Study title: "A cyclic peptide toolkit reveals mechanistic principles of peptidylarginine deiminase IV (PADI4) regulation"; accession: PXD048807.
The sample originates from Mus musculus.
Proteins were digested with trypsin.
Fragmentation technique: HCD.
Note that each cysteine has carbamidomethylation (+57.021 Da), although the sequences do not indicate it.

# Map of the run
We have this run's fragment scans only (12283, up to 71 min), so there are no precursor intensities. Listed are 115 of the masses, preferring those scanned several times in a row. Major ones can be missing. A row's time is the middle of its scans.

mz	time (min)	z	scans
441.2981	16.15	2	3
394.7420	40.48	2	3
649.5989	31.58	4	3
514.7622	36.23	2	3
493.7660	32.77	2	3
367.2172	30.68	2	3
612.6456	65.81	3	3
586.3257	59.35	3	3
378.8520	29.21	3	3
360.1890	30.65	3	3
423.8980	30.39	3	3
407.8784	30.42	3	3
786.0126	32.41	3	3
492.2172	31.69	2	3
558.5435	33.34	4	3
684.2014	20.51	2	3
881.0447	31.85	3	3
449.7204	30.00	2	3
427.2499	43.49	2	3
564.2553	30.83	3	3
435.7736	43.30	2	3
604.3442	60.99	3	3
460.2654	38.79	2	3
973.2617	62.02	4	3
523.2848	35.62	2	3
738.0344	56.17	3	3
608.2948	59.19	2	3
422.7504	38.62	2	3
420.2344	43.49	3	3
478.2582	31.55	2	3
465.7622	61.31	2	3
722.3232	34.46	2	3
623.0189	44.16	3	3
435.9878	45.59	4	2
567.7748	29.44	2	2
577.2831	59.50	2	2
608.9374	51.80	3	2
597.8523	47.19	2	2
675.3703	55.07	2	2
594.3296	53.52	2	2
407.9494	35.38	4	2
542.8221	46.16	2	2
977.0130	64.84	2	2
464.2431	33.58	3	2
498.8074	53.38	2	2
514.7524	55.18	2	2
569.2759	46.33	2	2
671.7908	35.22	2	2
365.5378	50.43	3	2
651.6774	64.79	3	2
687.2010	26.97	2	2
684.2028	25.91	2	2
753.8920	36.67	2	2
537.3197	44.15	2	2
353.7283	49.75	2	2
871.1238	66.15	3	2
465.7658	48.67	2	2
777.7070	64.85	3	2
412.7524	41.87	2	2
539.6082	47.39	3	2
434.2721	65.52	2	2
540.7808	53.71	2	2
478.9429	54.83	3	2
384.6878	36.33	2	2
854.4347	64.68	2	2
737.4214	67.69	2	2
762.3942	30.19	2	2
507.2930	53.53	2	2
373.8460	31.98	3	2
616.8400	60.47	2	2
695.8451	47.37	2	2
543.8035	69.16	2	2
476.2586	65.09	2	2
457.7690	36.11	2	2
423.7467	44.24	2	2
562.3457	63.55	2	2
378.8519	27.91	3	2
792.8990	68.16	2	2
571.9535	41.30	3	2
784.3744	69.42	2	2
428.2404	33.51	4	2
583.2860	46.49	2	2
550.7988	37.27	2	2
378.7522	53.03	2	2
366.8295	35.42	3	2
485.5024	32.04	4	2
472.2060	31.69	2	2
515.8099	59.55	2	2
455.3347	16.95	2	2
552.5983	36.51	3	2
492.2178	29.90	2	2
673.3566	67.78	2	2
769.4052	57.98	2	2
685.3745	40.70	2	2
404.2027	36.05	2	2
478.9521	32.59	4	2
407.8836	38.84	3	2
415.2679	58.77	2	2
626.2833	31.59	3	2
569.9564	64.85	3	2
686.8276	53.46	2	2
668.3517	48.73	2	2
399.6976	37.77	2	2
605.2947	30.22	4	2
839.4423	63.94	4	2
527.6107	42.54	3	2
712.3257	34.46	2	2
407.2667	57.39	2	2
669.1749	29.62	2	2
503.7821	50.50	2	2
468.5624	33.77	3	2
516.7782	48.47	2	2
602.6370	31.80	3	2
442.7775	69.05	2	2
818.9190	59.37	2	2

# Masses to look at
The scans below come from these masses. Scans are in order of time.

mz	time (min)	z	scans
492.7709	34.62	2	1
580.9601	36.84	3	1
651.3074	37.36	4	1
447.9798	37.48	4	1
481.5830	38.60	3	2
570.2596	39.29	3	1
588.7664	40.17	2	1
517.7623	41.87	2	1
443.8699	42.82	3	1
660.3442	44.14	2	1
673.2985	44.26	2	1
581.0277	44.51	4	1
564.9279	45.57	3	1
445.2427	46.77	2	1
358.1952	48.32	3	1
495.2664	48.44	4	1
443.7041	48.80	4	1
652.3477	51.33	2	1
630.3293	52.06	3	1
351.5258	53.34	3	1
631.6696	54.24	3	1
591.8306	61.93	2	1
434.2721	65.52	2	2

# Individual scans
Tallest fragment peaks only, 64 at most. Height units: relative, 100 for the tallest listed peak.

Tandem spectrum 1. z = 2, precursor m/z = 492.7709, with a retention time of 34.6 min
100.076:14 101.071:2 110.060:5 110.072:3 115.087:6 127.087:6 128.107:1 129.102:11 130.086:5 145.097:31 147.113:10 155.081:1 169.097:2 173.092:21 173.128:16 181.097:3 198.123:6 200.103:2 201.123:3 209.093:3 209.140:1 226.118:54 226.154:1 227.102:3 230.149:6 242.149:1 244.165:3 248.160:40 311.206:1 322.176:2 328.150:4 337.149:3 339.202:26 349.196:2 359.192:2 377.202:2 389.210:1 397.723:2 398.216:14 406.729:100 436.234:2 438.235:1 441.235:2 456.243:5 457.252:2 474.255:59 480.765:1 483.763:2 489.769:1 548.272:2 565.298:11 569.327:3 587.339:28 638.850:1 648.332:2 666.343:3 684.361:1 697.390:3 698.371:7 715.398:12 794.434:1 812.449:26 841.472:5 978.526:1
Ions assigned:
  101.071 imm(Q)
  129.102 y1-H2O
  130.086 y1-NH3
  145.097 a2
  147.113 y1
  155.081 b2-H2O
  173.092 b2
  198.123 internal-PQ-CO
  209.093 internal-PE-H2O
  226.118 internal-PQ
  227.102 internal-PE
  230.149 y2-H2O
  242.149 a3
  248.160 y2
  328.150 internal-PET
  339.202 internal-PQI
  349.196 y6-H2O(2+)
  359.192 y3-H2O
  377.202 y3
  397.723 y7-H2O(2+)
  398.216 y7-NH3(2+)
  406.729 y7(2+)
  441.235 internal-IPET
  456.243 y4-H2O
  457.252 y8(2+)
  474.255 y4
  483.763 p-H2O(2+)
  565.298 internal-PQIPE
  569.327 y5-H2O
  587.339 y5
  666.343 internal-PQIPET
  697.390 y6-H2O
  698.371 y6-NH3
  715.398 y6
  794.434 y7-H2O
  812.449 y7
Candidate: ATPQIPETK
Reliability: confident

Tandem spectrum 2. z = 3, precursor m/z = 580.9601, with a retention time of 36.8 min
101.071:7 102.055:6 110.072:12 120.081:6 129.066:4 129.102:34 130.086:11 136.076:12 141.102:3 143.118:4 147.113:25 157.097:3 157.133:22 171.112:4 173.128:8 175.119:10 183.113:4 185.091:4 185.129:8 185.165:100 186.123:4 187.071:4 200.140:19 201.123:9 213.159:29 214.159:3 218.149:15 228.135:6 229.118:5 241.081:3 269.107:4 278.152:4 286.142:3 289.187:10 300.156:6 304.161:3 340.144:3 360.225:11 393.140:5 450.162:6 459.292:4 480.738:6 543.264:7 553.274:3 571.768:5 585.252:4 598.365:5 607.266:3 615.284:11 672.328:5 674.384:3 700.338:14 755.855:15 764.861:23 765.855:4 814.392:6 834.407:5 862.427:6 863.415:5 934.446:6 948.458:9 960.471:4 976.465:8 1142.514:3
Ions assigned:
  101.071 imm(Q)
  102.055 imm(E)
  110.072 imm(H)
  129.102 y1-H2O
  130.086 y1-NH3
  143.118 internal-GL-CO
  147.113 y1
  171.112 internal-GL
  185.165 a2
  187.071 internal-EG
  200.140 y2-H2O
  201.123 y2-NH3
  213.159 b2
  218.149 y2
  228.135 internal-QV
  229.118 internal-VE
  286.142 internal-VEG
  289.187 y3
  300.156 internal-EGL
  360.225 y4
  459.292 y5
  543.264 y10(2+)
  571.768 y11(2+)
  615.284 y12(2+)
  674.384 y7
  700.338 y14(2+)
  755.855 y15-H2O(2+)
  764.861 y15(2+)
  814.392 y16(2+)
  834.407 y8
  948.458 y9
Candidate: LVEGLSGHNCSQVAAAK
Reliability: confident

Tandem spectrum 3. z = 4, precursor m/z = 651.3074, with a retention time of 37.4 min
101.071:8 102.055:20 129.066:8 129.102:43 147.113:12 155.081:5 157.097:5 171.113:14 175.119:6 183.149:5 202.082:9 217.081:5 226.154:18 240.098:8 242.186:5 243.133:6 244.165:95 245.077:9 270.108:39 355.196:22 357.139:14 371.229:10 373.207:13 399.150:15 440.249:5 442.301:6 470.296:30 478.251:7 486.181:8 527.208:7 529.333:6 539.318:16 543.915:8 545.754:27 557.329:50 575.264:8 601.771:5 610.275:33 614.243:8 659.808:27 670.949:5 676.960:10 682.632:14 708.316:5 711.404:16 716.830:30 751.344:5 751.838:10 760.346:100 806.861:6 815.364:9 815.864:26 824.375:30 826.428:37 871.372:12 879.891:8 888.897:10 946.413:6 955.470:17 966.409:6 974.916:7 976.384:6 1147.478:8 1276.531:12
Ions assigned:
  101.071 imm(Q)
  102.055 imm(E)
  129.102 y1-H2O
  147.113 y1
  155.081 internal-PG
  202.082 internal-SN
  217.081 internal-ES
  226.154 y2-H2O
  242.186 b2
  243.133 internal-LE
  244.165 y2
  245.077 internal-DE
  270.108 internal-PGD
  355.196 y3-H2O
  357.139 internal-SPGD
  371.229 b3
  373.207 y3
  399.150 internal-PGDE
  442.301 a4
  470.296 b4
  527.208 internal-PGDEQ
  529.333 a5
  539.318 b5-H2O
  545.754 y9(2+)
  557.329 b5
  575.264 y5
  610.275 y10(2+)
  614.243 internal-PGDEQS
  659.808 y11(2+)
  682.632 y18(3+)
  708.316 y12-NH3(2+)
  711.404 b7
  716.830 y12(2+)
  751.344 y13-H2O(2+)
  751.838 y13-NH3(2+)
  760.346 y13(2+)
  815.364 y14-H2O(2+)
  815.864 y14-NH3(2+)
  824.375 y14(2+)
  826.428 b8
  879.891 y15-H2O(2+)
  888.897 y15(2+)
  946.413 y16(2+)
  955.470 b9
  966.409 y17-NH3(2+)
  974.916 y17(2+)
Candidate: KLEVSPGDEQSNVETREESDEPK
Reliability: confident

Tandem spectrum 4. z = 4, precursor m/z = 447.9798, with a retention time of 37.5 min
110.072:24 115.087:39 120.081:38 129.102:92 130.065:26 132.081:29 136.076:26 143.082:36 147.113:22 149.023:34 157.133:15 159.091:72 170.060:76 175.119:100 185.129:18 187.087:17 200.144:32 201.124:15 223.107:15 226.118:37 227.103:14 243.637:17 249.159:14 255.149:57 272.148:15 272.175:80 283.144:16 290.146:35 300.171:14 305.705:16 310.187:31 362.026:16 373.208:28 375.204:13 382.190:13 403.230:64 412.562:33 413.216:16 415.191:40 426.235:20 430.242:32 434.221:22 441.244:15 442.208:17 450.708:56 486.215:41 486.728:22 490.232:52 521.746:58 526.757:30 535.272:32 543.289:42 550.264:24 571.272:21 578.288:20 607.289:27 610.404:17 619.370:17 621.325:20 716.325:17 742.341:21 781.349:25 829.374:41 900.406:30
Ions assigned:
  175.119 y1
  290.146 y2
  375.204 b3
  403.230 y3
  426.235 b4-CH4SO
  490.232 b4
  526.757 b9-NH3(2+)
  535.272 b9(2+)
  543.289 y5-CH4SO
  550.264 y4
  607.289 y5
  716.325 b6
Candidate: KM(ox)VDPEKPQLGM(ox)IDR
Reliability: confident

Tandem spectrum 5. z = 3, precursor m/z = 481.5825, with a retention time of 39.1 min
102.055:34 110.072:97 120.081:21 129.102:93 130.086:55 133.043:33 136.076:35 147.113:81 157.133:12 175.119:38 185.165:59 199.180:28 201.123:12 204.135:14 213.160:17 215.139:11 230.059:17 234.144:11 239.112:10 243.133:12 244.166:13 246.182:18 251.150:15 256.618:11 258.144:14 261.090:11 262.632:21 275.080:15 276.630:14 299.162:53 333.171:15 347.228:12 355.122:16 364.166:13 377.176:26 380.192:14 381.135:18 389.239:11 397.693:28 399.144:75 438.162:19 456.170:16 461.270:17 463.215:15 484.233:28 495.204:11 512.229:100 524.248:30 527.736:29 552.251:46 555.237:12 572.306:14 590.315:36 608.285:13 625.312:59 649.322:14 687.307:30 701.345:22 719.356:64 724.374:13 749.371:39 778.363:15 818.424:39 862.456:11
Ions assigned:
  102.055 imm(E)
  110.072 imm(H)
  129.102 y1-H2O
  130.086 y1-NH3
  133.043 a1
  147.113 y1
  185.165 internal-IV-CO
  201.123 internal-TV
  213.160 internal-IV
  239.112 internal-TH
  246.182 y2
  251.150 internal-HL
  256.618 b4(2+)
  347.228 y3
  381.135 b3-H2O
  399.144 b3
  461.270 y4
  484.233 a4
  512.229 b4
  572.306 y5-H2O
  590.315 y5
  625.312 b5
  701.345 y6-H2O
  719.356 y6
  724.374 b6
  818.424 y7
Candidate: CTHLIVEENTVK
Reliability: confident

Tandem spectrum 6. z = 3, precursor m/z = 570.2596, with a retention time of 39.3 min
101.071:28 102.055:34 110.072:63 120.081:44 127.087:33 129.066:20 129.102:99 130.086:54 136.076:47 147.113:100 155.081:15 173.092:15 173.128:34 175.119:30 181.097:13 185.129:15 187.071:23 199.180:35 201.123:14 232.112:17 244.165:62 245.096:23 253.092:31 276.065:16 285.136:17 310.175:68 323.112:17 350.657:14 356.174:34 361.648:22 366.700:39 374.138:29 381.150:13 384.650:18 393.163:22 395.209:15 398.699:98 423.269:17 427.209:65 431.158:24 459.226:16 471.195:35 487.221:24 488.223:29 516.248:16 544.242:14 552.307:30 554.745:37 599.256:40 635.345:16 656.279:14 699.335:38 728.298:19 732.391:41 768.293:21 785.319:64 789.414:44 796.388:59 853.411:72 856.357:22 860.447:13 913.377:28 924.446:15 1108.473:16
Ions assigned:
  101.071 imm(Q)
  102.055 imm(E)
  110.072 imm(H)
  120.081 imm(F)
  127.087 internal-GP-CO
  129.066 internal-GA
  129.102 y1-H2O
  130.086 y1-NH3
  136.076 imm(Y)
  147.113 y1
  155.081 internal-GP
  187.071 internal-EG
  245.096 internal-PM(ox)
  253.092 internal-HD
  285.136 internal-FH
  310.175 y2
  356.174 b3
  366.700 y6-CH4SO(2+)
  374.138 internal-PM(ox)E
  381.150 internal-HDQ
  384.650 b7-NH3(2+)
  393.163 b7(2+)
  395.209 y7-CH4SO(2+)
  398.699 y6(2+)
  427.209 y7(2+)
  431.158 internal-GPM(ox)E
  471.195 b4
  487.221 internal-PM(ox)EI
  552.307 y4
  599.256 b5
  699.335 y5
  728.298 b6
  732.391 y6-CH4SO
  768.293 b7-NH3
  785.319 b7
  789.414 y7-CH4SO
  796.388 y6
  853.411 y7
  856.357 b8
  860.447 y8-CH4SO
  913.377 b9
  924.446 y8
Candidate: AFHDQEGAGPM(ox)EIYK
Reliability: confident

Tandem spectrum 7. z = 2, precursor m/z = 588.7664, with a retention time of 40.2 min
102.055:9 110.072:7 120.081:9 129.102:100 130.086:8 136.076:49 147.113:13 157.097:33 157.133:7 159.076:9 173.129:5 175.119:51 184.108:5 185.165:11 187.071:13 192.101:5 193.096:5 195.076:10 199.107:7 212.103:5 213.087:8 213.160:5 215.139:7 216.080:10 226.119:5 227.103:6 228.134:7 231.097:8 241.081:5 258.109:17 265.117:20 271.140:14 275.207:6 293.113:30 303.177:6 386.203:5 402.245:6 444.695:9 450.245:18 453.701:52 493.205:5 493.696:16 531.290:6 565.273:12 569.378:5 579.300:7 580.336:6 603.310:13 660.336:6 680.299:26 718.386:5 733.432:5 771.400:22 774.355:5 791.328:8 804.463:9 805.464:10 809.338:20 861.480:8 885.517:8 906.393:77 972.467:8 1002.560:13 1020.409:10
Ions assigned:
  102.055 imm(E)
  120.081 imm(F)
  129.102 a2
  157.097 b2
  175.119 y1
  184.108 internal-NP-CO
  199.107 internal-PE-CO
  212.103 internal-NP
  227.103 internal-PE
  271.140 b3
  303.177 y2
  444.695 y7-H2O(2+)
  450.245 y3
  453.701 y7(2+)
  565.273 y4
  680.299 y5
  791.328 y6-H2O
  809.338 y6
  906.393 y7
Candidate: GVNPEDDFQR
Reliability: confident

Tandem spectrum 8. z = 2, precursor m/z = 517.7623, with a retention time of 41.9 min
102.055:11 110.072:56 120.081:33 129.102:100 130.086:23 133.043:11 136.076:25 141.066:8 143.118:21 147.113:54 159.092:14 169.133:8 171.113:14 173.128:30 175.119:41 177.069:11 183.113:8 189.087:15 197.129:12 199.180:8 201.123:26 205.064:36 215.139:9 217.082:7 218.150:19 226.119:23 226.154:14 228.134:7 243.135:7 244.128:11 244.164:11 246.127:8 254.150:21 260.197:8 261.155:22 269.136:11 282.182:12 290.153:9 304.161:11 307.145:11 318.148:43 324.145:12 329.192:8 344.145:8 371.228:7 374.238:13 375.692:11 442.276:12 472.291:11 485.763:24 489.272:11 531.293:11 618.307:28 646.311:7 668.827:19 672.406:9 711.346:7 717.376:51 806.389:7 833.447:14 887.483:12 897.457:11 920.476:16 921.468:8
Ions assigned:
  102.055 imm(E)
  129.102 y1-H2O
  130.086 y1-NH3
  141.066 b2-CH4SO
  147.113 y1
  177.069 a2
  205.064 b2
  244.128 y2-NH3
  254.150 b3-CH4SO
  261.155 y2
  290.153 a3
  318.148 b3
  344.145 internal-VED
  374.238 y3
  485.763 p-CH4SO(2+)
  489.272 y4
  618.307 y5
  717.376 y6
  887.483 y8
Candidate: M(ox)GLVEDLNK
Reliability: confident

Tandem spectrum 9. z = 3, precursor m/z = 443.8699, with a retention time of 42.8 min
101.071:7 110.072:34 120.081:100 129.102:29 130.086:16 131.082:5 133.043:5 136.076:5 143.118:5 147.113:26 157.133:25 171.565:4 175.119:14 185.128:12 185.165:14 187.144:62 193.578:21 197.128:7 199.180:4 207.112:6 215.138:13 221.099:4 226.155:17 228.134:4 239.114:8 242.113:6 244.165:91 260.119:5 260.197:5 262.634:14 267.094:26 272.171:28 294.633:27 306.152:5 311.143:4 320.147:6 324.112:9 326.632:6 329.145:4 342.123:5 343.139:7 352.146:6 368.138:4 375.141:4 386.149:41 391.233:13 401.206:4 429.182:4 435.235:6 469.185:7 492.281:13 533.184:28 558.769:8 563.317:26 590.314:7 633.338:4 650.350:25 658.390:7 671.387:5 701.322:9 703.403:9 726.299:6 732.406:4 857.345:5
Ions assigned:
  110.072 imm(H)
  120.081 imm(F)
  129.102 y1-H2O
  130.086 y1-NH3
  147.113 y1
  193.578 b3(2+)
  226.155 y2-H2O
  239.114 b2
  244.165 y2
  267.094 b4(2+)
  368.138 b3-H2O
  375.141 b6-H2O(2+)
  386.149 b3
  391.233 y3
  469.185 b4-CH4SO
  492.281 y4
  533.184 b4
  563.317 y5
  650.350 y6
Candidate: HTM(ox)M(ox)FSATFPK
Reliability: confident

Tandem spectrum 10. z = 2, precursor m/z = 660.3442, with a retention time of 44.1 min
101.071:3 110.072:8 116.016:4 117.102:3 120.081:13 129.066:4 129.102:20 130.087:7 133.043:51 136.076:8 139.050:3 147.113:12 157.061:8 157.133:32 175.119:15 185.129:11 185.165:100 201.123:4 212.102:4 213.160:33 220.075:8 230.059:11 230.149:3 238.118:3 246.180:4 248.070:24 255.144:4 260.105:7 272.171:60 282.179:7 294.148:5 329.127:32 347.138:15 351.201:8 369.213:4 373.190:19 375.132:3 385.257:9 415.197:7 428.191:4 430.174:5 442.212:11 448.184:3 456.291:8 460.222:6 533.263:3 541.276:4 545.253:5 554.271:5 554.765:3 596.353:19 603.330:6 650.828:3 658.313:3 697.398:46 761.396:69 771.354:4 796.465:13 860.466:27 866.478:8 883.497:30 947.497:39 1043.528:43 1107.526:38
Ions assigned:
  133.043 imm(C(cam))
  157.133 internal-AL-CO
  175.119 y1
  185.129 internal-AL
  185.165 a2
  201.123 internal-VT
  213.160 b2
  220.075 internal-CS-CO
  230.059 internal-CS-H2O
  248.070 internal-CS
  255.144 y2-NH3
  260.105 internal-VC
  272.171 y2
  282.179 internal-ALP
  329.127 internal-VCS-H2O
  347.138 internal-VCS
  373.190 b3
  385.257 y3
  442.212 b4-H2O
  448.184 internal-CSVT
  456.291 y4
  460.222 b4
  541.276 b5-H2O
  554.271 y10(2+)
  596.353 y6-CH4SO
  603.330 y5
  697.398 y7-CH4SO
  761.396 y7
  796.465 y8-CH4SO
  860.466 y8
  883.497 y9-CH4SO
  947.497 y9
  1043.528 y10-CH4SO
  1107.526 y10
Candidate: LVCSVTGM(ox)ALPR
Reliability: confident

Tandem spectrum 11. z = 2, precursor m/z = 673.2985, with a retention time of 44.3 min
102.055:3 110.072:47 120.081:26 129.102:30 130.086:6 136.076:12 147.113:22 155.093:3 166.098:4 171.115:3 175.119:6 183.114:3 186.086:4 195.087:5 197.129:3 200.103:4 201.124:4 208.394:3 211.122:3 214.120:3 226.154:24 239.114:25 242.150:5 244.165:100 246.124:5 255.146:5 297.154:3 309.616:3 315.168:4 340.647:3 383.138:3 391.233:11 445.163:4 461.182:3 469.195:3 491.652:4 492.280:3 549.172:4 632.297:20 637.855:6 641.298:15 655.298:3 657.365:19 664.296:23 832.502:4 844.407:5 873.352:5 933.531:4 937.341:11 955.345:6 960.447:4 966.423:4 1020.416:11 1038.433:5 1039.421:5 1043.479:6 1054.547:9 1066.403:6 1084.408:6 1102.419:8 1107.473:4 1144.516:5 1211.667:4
Against scan 9, the neutral mass is about 15.99 Da heavier. The peaks in common include that scan's b2, y1, y2, y3 and y4. Moved by the same mass: that scan's b4 to 549.172.
Ions assigned:
  110.072 imm(H)
  120.081 imm(F)
  129.102 y1-H2O
  130.086 y1-NH3
  147.113 y1
  211.122 a2
  226.154 y2-H2O
  239.114 b2
  244.165 y2
  383.138 b6-H2O(2+)
  391.233 y3
  492.280 y4
  549.172 b4
  641.298 p-CH4SO(2+)
  664.296 p-H2O(2+)
  937.341 b8-H2O
  960.447 y8
  1038.433 b9-CH4SO
  1043.479 y9-CH4SO
  1084.408 b9-H2O
  1102.419 b9
  1107.473 y9
Candidate: HTM(ox)M(diox)FSATFPK
Reliability: probable

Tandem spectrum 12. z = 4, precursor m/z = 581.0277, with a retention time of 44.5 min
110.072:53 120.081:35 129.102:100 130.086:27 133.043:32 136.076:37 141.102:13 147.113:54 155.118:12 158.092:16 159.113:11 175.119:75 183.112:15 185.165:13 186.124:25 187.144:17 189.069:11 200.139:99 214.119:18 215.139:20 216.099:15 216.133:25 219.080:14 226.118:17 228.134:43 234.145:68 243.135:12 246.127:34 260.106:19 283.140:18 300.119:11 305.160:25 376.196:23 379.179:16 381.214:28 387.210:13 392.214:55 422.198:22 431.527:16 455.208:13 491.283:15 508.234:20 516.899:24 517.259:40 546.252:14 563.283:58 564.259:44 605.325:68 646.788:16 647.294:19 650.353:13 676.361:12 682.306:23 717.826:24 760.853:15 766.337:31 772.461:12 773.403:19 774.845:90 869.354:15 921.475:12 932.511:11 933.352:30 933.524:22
Ions assigned:
  110.072 imm(H)
  129.102 y1-H2O
  130.086 y1-NH3
  133.043 a1
  147.113 y1
  216.133 y2-H2O
  234.145 y2
  283.140 internal-ANP
  387.210 y8(2+)
  392.214 y4
  431.527 b10(3+)
  455.208 b11(3+)
  491.283 y5
  508.234 b4
  516.899 b13(3+)
  605.325 y6
  646.788 b10(2+)
  647.294 b10(2+) M+1
  676.361 y7
  682.306 b11(2+)
  717.826 b12(2+)
  766.337 b13-NH3(2+)
  774.845 b13(2+)
Candidate: CPLHICITCHAANPANVSASK
Reliability: confident

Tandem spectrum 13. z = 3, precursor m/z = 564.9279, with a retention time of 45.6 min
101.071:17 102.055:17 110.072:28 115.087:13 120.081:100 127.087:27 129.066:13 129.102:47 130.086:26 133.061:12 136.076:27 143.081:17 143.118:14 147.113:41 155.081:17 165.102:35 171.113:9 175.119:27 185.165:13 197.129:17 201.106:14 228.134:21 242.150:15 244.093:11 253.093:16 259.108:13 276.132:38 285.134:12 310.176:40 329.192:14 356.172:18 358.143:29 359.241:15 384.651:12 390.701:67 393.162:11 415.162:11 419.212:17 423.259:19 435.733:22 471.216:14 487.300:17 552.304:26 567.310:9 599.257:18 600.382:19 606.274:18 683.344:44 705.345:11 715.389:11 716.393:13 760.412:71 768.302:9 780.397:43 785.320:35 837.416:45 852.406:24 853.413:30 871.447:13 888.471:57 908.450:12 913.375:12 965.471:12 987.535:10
Compared with scan 6, the neutral mass is about 16.00 Da lighter. Shared peaks include scan 6's b3, b5, b7, b7(2+), b9, y1, y2 and y4. Moved by the same mass, divided by the ion's charge: that scan's y5 to 683.344, y6 to 780.397, y6(2+) to 390.701, y7 to 837.416, y7(2+) to 419.212.
Ions assigned:
  101.071 imm(Q)
  102.055 imm(E)
  110.072 imm(H)
  120.081 imm(F)
  127.087 internal-GP-CO
  129.066 internal-GA
  129.102 y1-H2O
  130.086 y1-NH3
  136.076 imm(Y)
  147.113 y1
  155.081 internal-GP
  244.093 internal-DQ
  253.093 internal-HD
  285.134 internal-FH
  310.176 y2
  356.172 b3
  358.143 internal-PME
  384.651 b7-NH3(2+)
  390.701 y6(2+)
  393.162 b7(2+)
  415.162 internal-GPME
  419.212 y7(2+)
  423.259 y3
  552.304 y4
  599.257 b5
  683.344 y5
  768.302 b7-NH3
  780.397 y6
  785.320 b7
  837.416 y7
  908.450 y8
  913.375 b9
  965.471 y9
Candidate: AFHDQEGAGPMEIYK
Reliability: confident

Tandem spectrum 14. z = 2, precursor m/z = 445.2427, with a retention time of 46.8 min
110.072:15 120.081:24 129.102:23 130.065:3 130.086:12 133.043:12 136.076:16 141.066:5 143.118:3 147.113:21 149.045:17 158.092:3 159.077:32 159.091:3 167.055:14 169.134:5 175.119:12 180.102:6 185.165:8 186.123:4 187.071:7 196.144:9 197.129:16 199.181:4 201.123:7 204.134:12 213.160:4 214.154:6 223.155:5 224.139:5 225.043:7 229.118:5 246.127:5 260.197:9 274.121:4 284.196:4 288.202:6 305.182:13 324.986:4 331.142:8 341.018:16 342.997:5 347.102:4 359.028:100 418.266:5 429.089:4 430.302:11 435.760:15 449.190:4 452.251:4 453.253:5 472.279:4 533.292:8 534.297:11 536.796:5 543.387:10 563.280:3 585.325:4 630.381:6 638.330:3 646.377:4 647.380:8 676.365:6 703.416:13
Ions assigned:
  129.102 y1-H2O
  130.086 y1-NH3
  133.043 imm(C(cam))
  147.113 y1
  159.077 a2
  187.071 b2
  260.197 y2
  347.102 b3
  430.302 y4
  543.387 y5
  703.416 y6
Candidate: DACLGIIK
Reliability: confident
Apparently also in the isolation window: QLIDITGK (2+), giving y2 204.134, y3 305.182, y4 418.266, y5 533.292, y6 646.377

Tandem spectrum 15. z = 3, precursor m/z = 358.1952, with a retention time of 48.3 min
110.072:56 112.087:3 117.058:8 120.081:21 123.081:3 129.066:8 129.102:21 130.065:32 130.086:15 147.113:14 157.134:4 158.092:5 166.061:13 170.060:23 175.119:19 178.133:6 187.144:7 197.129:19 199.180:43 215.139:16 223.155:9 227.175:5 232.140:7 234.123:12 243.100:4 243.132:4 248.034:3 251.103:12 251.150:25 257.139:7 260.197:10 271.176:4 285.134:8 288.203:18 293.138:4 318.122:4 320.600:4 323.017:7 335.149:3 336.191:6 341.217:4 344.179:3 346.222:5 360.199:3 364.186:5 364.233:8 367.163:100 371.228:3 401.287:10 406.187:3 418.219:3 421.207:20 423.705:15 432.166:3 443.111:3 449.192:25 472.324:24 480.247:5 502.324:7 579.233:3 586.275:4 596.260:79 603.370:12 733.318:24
Ions assigned:
  110.072 imm(H)
  112.087 imm(R-NH3)
  120.081 imm(F)
  158.092 y1-NH3
  175.119 y1
  199.180 a2
  223.155 internal-LH-CO
  227.175 b2
  251.150 internal-LH
  257.139 internal-HF-CO
  285.134 internal-HF
  318.122 y2-NH3
  335.149 y2
  364.233 internal-LLH
  367.163 y5(2+)
  423.705 y6(2+)
  432.166 y3-NH3
  449.192 y3
  480.247 y7(2+)
  579.233 y4-NH3
  596.260 y4
  733.318 y5
Candidate: LLLHFNCR
Reliability: confident

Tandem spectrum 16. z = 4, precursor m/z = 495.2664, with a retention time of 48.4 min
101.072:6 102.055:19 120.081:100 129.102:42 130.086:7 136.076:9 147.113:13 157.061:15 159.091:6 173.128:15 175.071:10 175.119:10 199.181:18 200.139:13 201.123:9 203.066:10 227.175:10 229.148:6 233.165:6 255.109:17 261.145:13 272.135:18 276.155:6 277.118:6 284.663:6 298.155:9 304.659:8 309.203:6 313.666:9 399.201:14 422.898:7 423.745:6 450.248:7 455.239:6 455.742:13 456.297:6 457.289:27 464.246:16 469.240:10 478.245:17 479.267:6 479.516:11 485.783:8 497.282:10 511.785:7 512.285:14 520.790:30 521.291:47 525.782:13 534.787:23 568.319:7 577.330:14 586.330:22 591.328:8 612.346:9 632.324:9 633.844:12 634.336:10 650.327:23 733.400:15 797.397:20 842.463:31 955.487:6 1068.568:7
Ions assigned:
  102.055 imm(E)
  120.081 imm(F)
  129.102 y1-H2O
  130.086 y1-NH3
  147.113 y1
  173.128 internal-SL-CO
  199.181 internal-LL-CO
  201.123 internal-SL
  227.175 internal-LL
  229.148 y4-CH4SO(2+)
  255.109 b2-NH3
  261.145 y4(2+)
  272.135 b2
  277.118 internal-FE
  304.659 b5-H2O(2+)
  313.666 b5(2+)
  399.201 y6(2+)
  423.745 y7-CH4SO(2+)
  450.248 y3
  455.742 y7(2+)
  457.289 y4-CH4SO
  469.240 b8-H2O(2+)
  478.245 b8(2+)
  479.267 b4-H2O
  497.282 b4
  512.285 y8(2+)
  521.291 y4
  525.782 b9-H2O(2+)
  534.787 b9(2+)
  586.330 y5-CH4SO
  591.328 b10(2+)
  612.346 y10(2+)
  632.324 y5-H2O
  650.327 y5
  733.400 y6-CH4SO
  797.397 y6
  955.487 b8
  1068.568 b9
Candidate: DRPKEESLLLFEAM(ox)RK
Reliability: confident

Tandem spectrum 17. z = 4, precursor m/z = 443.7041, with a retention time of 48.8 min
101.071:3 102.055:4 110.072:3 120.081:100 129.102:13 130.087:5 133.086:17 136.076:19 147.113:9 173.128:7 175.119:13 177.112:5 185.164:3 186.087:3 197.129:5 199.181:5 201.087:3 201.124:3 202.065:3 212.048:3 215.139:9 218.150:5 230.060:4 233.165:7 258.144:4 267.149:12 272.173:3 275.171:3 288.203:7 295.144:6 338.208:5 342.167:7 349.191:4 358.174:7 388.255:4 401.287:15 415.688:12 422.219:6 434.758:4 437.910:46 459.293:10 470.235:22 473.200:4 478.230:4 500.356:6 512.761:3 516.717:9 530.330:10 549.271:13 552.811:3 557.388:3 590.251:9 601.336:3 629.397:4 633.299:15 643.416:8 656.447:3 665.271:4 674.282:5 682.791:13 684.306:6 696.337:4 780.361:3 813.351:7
Ions assigned:
  101.071 imm(Q)
  110.072 imm(H)
  120.081 imm(F)
  175.119 y1
  267.149 a2
  295.144 b2
  358.174 y5(2+)
  415.688 y6(2+)
  473.200 y7(2+)
  516.717 y8(2+)
  590.251 y9(2+)
  674.282 y11-NH3(2+)
  682.791 y11(2+)
Candidate: FFIGQFSDDRHCSR
Reliability: confident

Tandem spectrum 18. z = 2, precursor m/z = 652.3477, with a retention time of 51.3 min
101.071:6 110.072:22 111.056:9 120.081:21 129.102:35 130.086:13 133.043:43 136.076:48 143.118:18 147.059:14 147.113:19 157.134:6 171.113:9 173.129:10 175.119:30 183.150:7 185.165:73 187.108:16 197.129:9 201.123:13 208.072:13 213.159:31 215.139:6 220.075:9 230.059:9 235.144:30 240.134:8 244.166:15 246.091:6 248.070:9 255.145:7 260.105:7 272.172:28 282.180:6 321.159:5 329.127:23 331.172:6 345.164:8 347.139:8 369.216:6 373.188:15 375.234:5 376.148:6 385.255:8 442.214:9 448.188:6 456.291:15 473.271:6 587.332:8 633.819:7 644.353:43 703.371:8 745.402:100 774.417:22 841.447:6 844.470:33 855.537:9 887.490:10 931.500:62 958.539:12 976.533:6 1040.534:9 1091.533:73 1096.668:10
Relative to scan 10, the neutral mass is about 15.99 Da lighter. Recurring here: that scan's b2, b3, y1, y2, y3 and y4. Shifted by that mass: scan 10's y5 to 587.332, y7 to 745.402, y8 to 844.470, y9 to 931.500, y10 to 1091.533.
Ions assigned:
  133.043 imm(C(cam))
  173.129 internal-VT-CO
  175.119 y1
  185.165 a2
  187.108 internal-SV
  201.123 internal-VT
  213.159 b2
  220.075 internal-CS-CO
  230.059 internal-CS-H2O
  248.070 internal-CS
  255.145 y2-NH3
  260.105 internal-VC
  272.172 y2
  282.180 internal-ALP
  329.127 internal-VCS-H2O
  347.139 internal-VCS
  373.188 b3
  385.255 y3
  442.214 b4-H2O
  448.188 internal-CSVT
  456.291 y4
  587.332 y5
  644.353 y6
  745.402 y7
  844.470 y8
  931.500 y9
  1091.533 y10
Candidate: LVCSVTGMALPR
Reliability: confident

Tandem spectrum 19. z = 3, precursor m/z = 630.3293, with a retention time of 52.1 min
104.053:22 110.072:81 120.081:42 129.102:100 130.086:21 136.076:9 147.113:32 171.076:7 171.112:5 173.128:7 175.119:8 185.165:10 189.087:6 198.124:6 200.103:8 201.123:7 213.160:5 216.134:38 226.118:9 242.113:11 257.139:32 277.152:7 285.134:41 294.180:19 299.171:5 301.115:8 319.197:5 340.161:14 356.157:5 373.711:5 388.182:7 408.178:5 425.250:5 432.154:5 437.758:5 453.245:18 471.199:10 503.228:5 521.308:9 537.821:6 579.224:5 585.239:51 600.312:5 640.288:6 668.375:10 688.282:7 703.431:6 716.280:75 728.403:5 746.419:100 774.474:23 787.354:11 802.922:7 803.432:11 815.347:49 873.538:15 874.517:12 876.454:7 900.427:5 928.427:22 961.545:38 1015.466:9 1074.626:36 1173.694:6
Ions assigned:
  104.053 imm(M)
  110.072 imm(H)
  120.081 imm(F)
  129.102 y1-H2O
  130.086 y1-NH3
  147.113 y1
  173.128 internal-IS-CO
  185.165 internal-VI-CO
  198.124 internal-PQ-CO
  201.123 internal-IS
  213.160 internal-VI
  216.134 internal-SK
  226.118 internal-PQ
  257.139 a2
  277.152 y2-NH3
  285.134 b2
  294.180 y2
  301.115 internal-GEN
  340.161 internal-PQN
  373.711 y6(2+)
  408.178 b7(2+)
  432.154 internal-GENM
  437.758 y7(2+)
  453.245 internal-PQNL
  471.199 b4
  521.308 y4
  537.821 y9(2+)
  585.239 b5
  600.312 internal-PQNLF
  688.282 a6
  716.280 b6
  746.419 y6
  787.354 a7
  802.922 y14(2+)
  815.347 b7
  874.517 y7
  876.454 y15(2+)
  928.427 b8
  961.545 y8
  1015.466 b9
  1074.626 y9
  1173.694 y10
Candidate: HFGENMVISKPQNLFK
Reliability: confident

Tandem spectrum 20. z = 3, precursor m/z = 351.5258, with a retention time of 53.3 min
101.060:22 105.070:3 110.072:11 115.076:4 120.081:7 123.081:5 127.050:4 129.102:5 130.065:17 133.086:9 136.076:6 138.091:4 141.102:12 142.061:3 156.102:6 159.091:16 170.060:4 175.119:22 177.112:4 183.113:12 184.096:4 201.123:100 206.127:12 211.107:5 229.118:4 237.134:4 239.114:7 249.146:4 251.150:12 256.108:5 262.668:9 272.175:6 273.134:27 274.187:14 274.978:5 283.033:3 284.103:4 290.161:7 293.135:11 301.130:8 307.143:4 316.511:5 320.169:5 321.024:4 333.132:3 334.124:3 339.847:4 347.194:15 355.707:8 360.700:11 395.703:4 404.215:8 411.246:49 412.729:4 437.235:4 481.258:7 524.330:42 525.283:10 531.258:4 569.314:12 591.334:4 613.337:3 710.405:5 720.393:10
Ions assigned:
  110.072 imm(H)
  159.091 imm(W)
  175.119 y1
  201.123 a2
  206.127 y3(2+)
  211.107 b2-H2O
  229.118 b2
  237.134 internal-HV
  251.150 internal-IH
  262.668 y4(2+)
  273.134 internal-NW-CO
  274.187 y2
  301.130 internal-NW
  347.194 y5-NH3(2+)
  355.707 y5(2+)
  404.215 y6-NH3(2+)
  411.246 y3
  412.729 y6(2+)
  524.330 y4
  710.405 y5
Candidate: DLNWIHVR
Reliability: confident

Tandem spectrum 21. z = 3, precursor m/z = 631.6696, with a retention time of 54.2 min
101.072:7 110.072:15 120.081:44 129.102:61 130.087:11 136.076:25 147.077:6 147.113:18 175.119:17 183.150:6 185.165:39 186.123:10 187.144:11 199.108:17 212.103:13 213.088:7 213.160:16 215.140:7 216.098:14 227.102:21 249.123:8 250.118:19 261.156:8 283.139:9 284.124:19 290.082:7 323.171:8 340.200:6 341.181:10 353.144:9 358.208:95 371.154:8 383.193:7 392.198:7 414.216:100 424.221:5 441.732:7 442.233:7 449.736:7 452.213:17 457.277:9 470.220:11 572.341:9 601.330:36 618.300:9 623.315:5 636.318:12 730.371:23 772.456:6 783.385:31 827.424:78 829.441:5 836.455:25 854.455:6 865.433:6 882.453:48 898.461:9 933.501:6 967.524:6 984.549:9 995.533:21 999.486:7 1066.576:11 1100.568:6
Ions assigned:
  101.072 imm(Q)
  120.081 imm(F)
  129.102 y1-H2O
  130.087 y1-NH3
  147.113 y1
  185.165 internal-VL-CO
  199.108 internal-PE-CO
  212.103 internal-PN
  213.160 internal-VL
  227.102 internal-PE
  249.123 internal-TF
  261.156 y2
  284.124 internal-PEG
  340.200 y3-H2O
  341.181 y3-NH3
  358.208 y3
  371.154 internal-PEGS
  383.193 b6-H2O(2+)
  392.198 b6(2+)
  414.216 y8(2+)
  441.732 b7(2+)
  442.233 b7(2+) M+1
  449.736 y9(2+)
  457.277 y4
  470.220 internal-PEGSV
  601.330 y6
  618.300 b5-H2O
  636.318 b5
  730.371 y7
  783.385 b6
  827.424 y8
  854.455 a7
  865.433 b7-NH3
  882.453 b7
  898.461 y9
  995.533 b8
  1066.576 b9
Candidate: KFMQTFVLAPEGSVPNK
Reliability: confident

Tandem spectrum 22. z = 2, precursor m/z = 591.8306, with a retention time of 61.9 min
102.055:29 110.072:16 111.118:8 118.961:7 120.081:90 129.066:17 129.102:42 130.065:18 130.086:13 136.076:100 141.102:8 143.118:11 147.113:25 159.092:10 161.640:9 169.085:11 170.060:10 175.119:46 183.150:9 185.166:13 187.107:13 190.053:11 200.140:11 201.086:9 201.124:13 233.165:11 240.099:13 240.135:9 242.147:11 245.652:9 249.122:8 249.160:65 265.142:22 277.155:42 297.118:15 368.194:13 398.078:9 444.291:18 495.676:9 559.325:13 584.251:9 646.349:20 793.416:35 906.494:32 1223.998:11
Ions assigned:
  120.081 imm(F)
  136.076 imm(Y)
  175.119 y1
  249.160 a2
  277.155 b2
  444.291 y4
  559.325 y5
  646.349 y6
  793.416 y7
  906.494 y8
Candidate: IYLFSDGLVR
Reliability: confident

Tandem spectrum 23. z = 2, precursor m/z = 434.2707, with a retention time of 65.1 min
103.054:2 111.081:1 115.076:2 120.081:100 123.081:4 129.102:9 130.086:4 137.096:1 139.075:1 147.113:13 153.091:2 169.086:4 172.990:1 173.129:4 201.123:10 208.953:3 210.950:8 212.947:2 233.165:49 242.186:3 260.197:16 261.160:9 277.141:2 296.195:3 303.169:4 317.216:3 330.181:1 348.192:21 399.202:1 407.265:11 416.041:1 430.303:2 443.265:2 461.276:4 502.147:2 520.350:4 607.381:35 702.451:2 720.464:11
Ions assigned:
  120.081 imm(F)
  129.102 y1-H2O
  130.086 y1-NH3
  147.113 y1
  173.129 internal-LS-CO
  201.123 internal-LS
  233.165 a2
  242.186 y2-H2O
  260.197 y2
  261.160 b2
  330.181 b3-H2O
  348.192 b3
  407.265 y3
  443.265 b4-H2O
  461.276 b4
  520.350 y4
  607.381 y5
  702.451 y6-H2O
  720.464 y6
Candidate: FLSIFLK
Reliability: likely
Close rivals: FLSLFLK, unlikely

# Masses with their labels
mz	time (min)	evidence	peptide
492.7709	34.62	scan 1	ATPQIPETK
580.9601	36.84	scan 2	LVEGLSGHNCSQVAAAK
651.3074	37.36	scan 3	KLEVSPGDEQSNVETREESDEPK
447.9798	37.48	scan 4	KM(ox)VDPEKPQLGM(ox)IDR
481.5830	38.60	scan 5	CTHLIVEENTVK
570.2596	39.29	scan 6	AFHDQEGAGPM(ox)EIYK
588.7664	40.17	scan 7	GVNPEDDFQR
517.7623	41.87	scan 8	M(ox)GLVEDLNK
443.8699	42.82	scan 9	HTM(ox)M(ox)FSATFPK
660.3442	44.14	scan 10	LVCSVTGM(ox)ALPR
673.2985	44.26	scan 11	HTM(ox)M(diox)FSATFPK
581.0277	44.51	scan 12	CPLHICITCHAANPANVSASK
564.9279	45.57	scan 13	AFHDQEGAGPMEIYK
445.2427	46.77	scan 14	DACLGIIK
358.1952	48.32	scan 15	LLLHFNCR
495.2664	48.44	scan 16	DRPKEESLLLFEAM(ox)RK
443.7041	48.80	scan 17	FFIGQFSDDRHCSR
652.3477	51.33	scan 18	LVCSVTGMALPR
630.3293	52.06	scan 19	HFGENMVISKPQNLFK
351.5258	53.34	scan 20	DLNWIHVR
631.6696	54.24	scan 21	KFMQTFVLAPEGSVPNK
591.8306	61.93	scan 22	IYLFSDGLVR
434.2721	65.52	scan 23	FLSIFLK (I or L uncertain)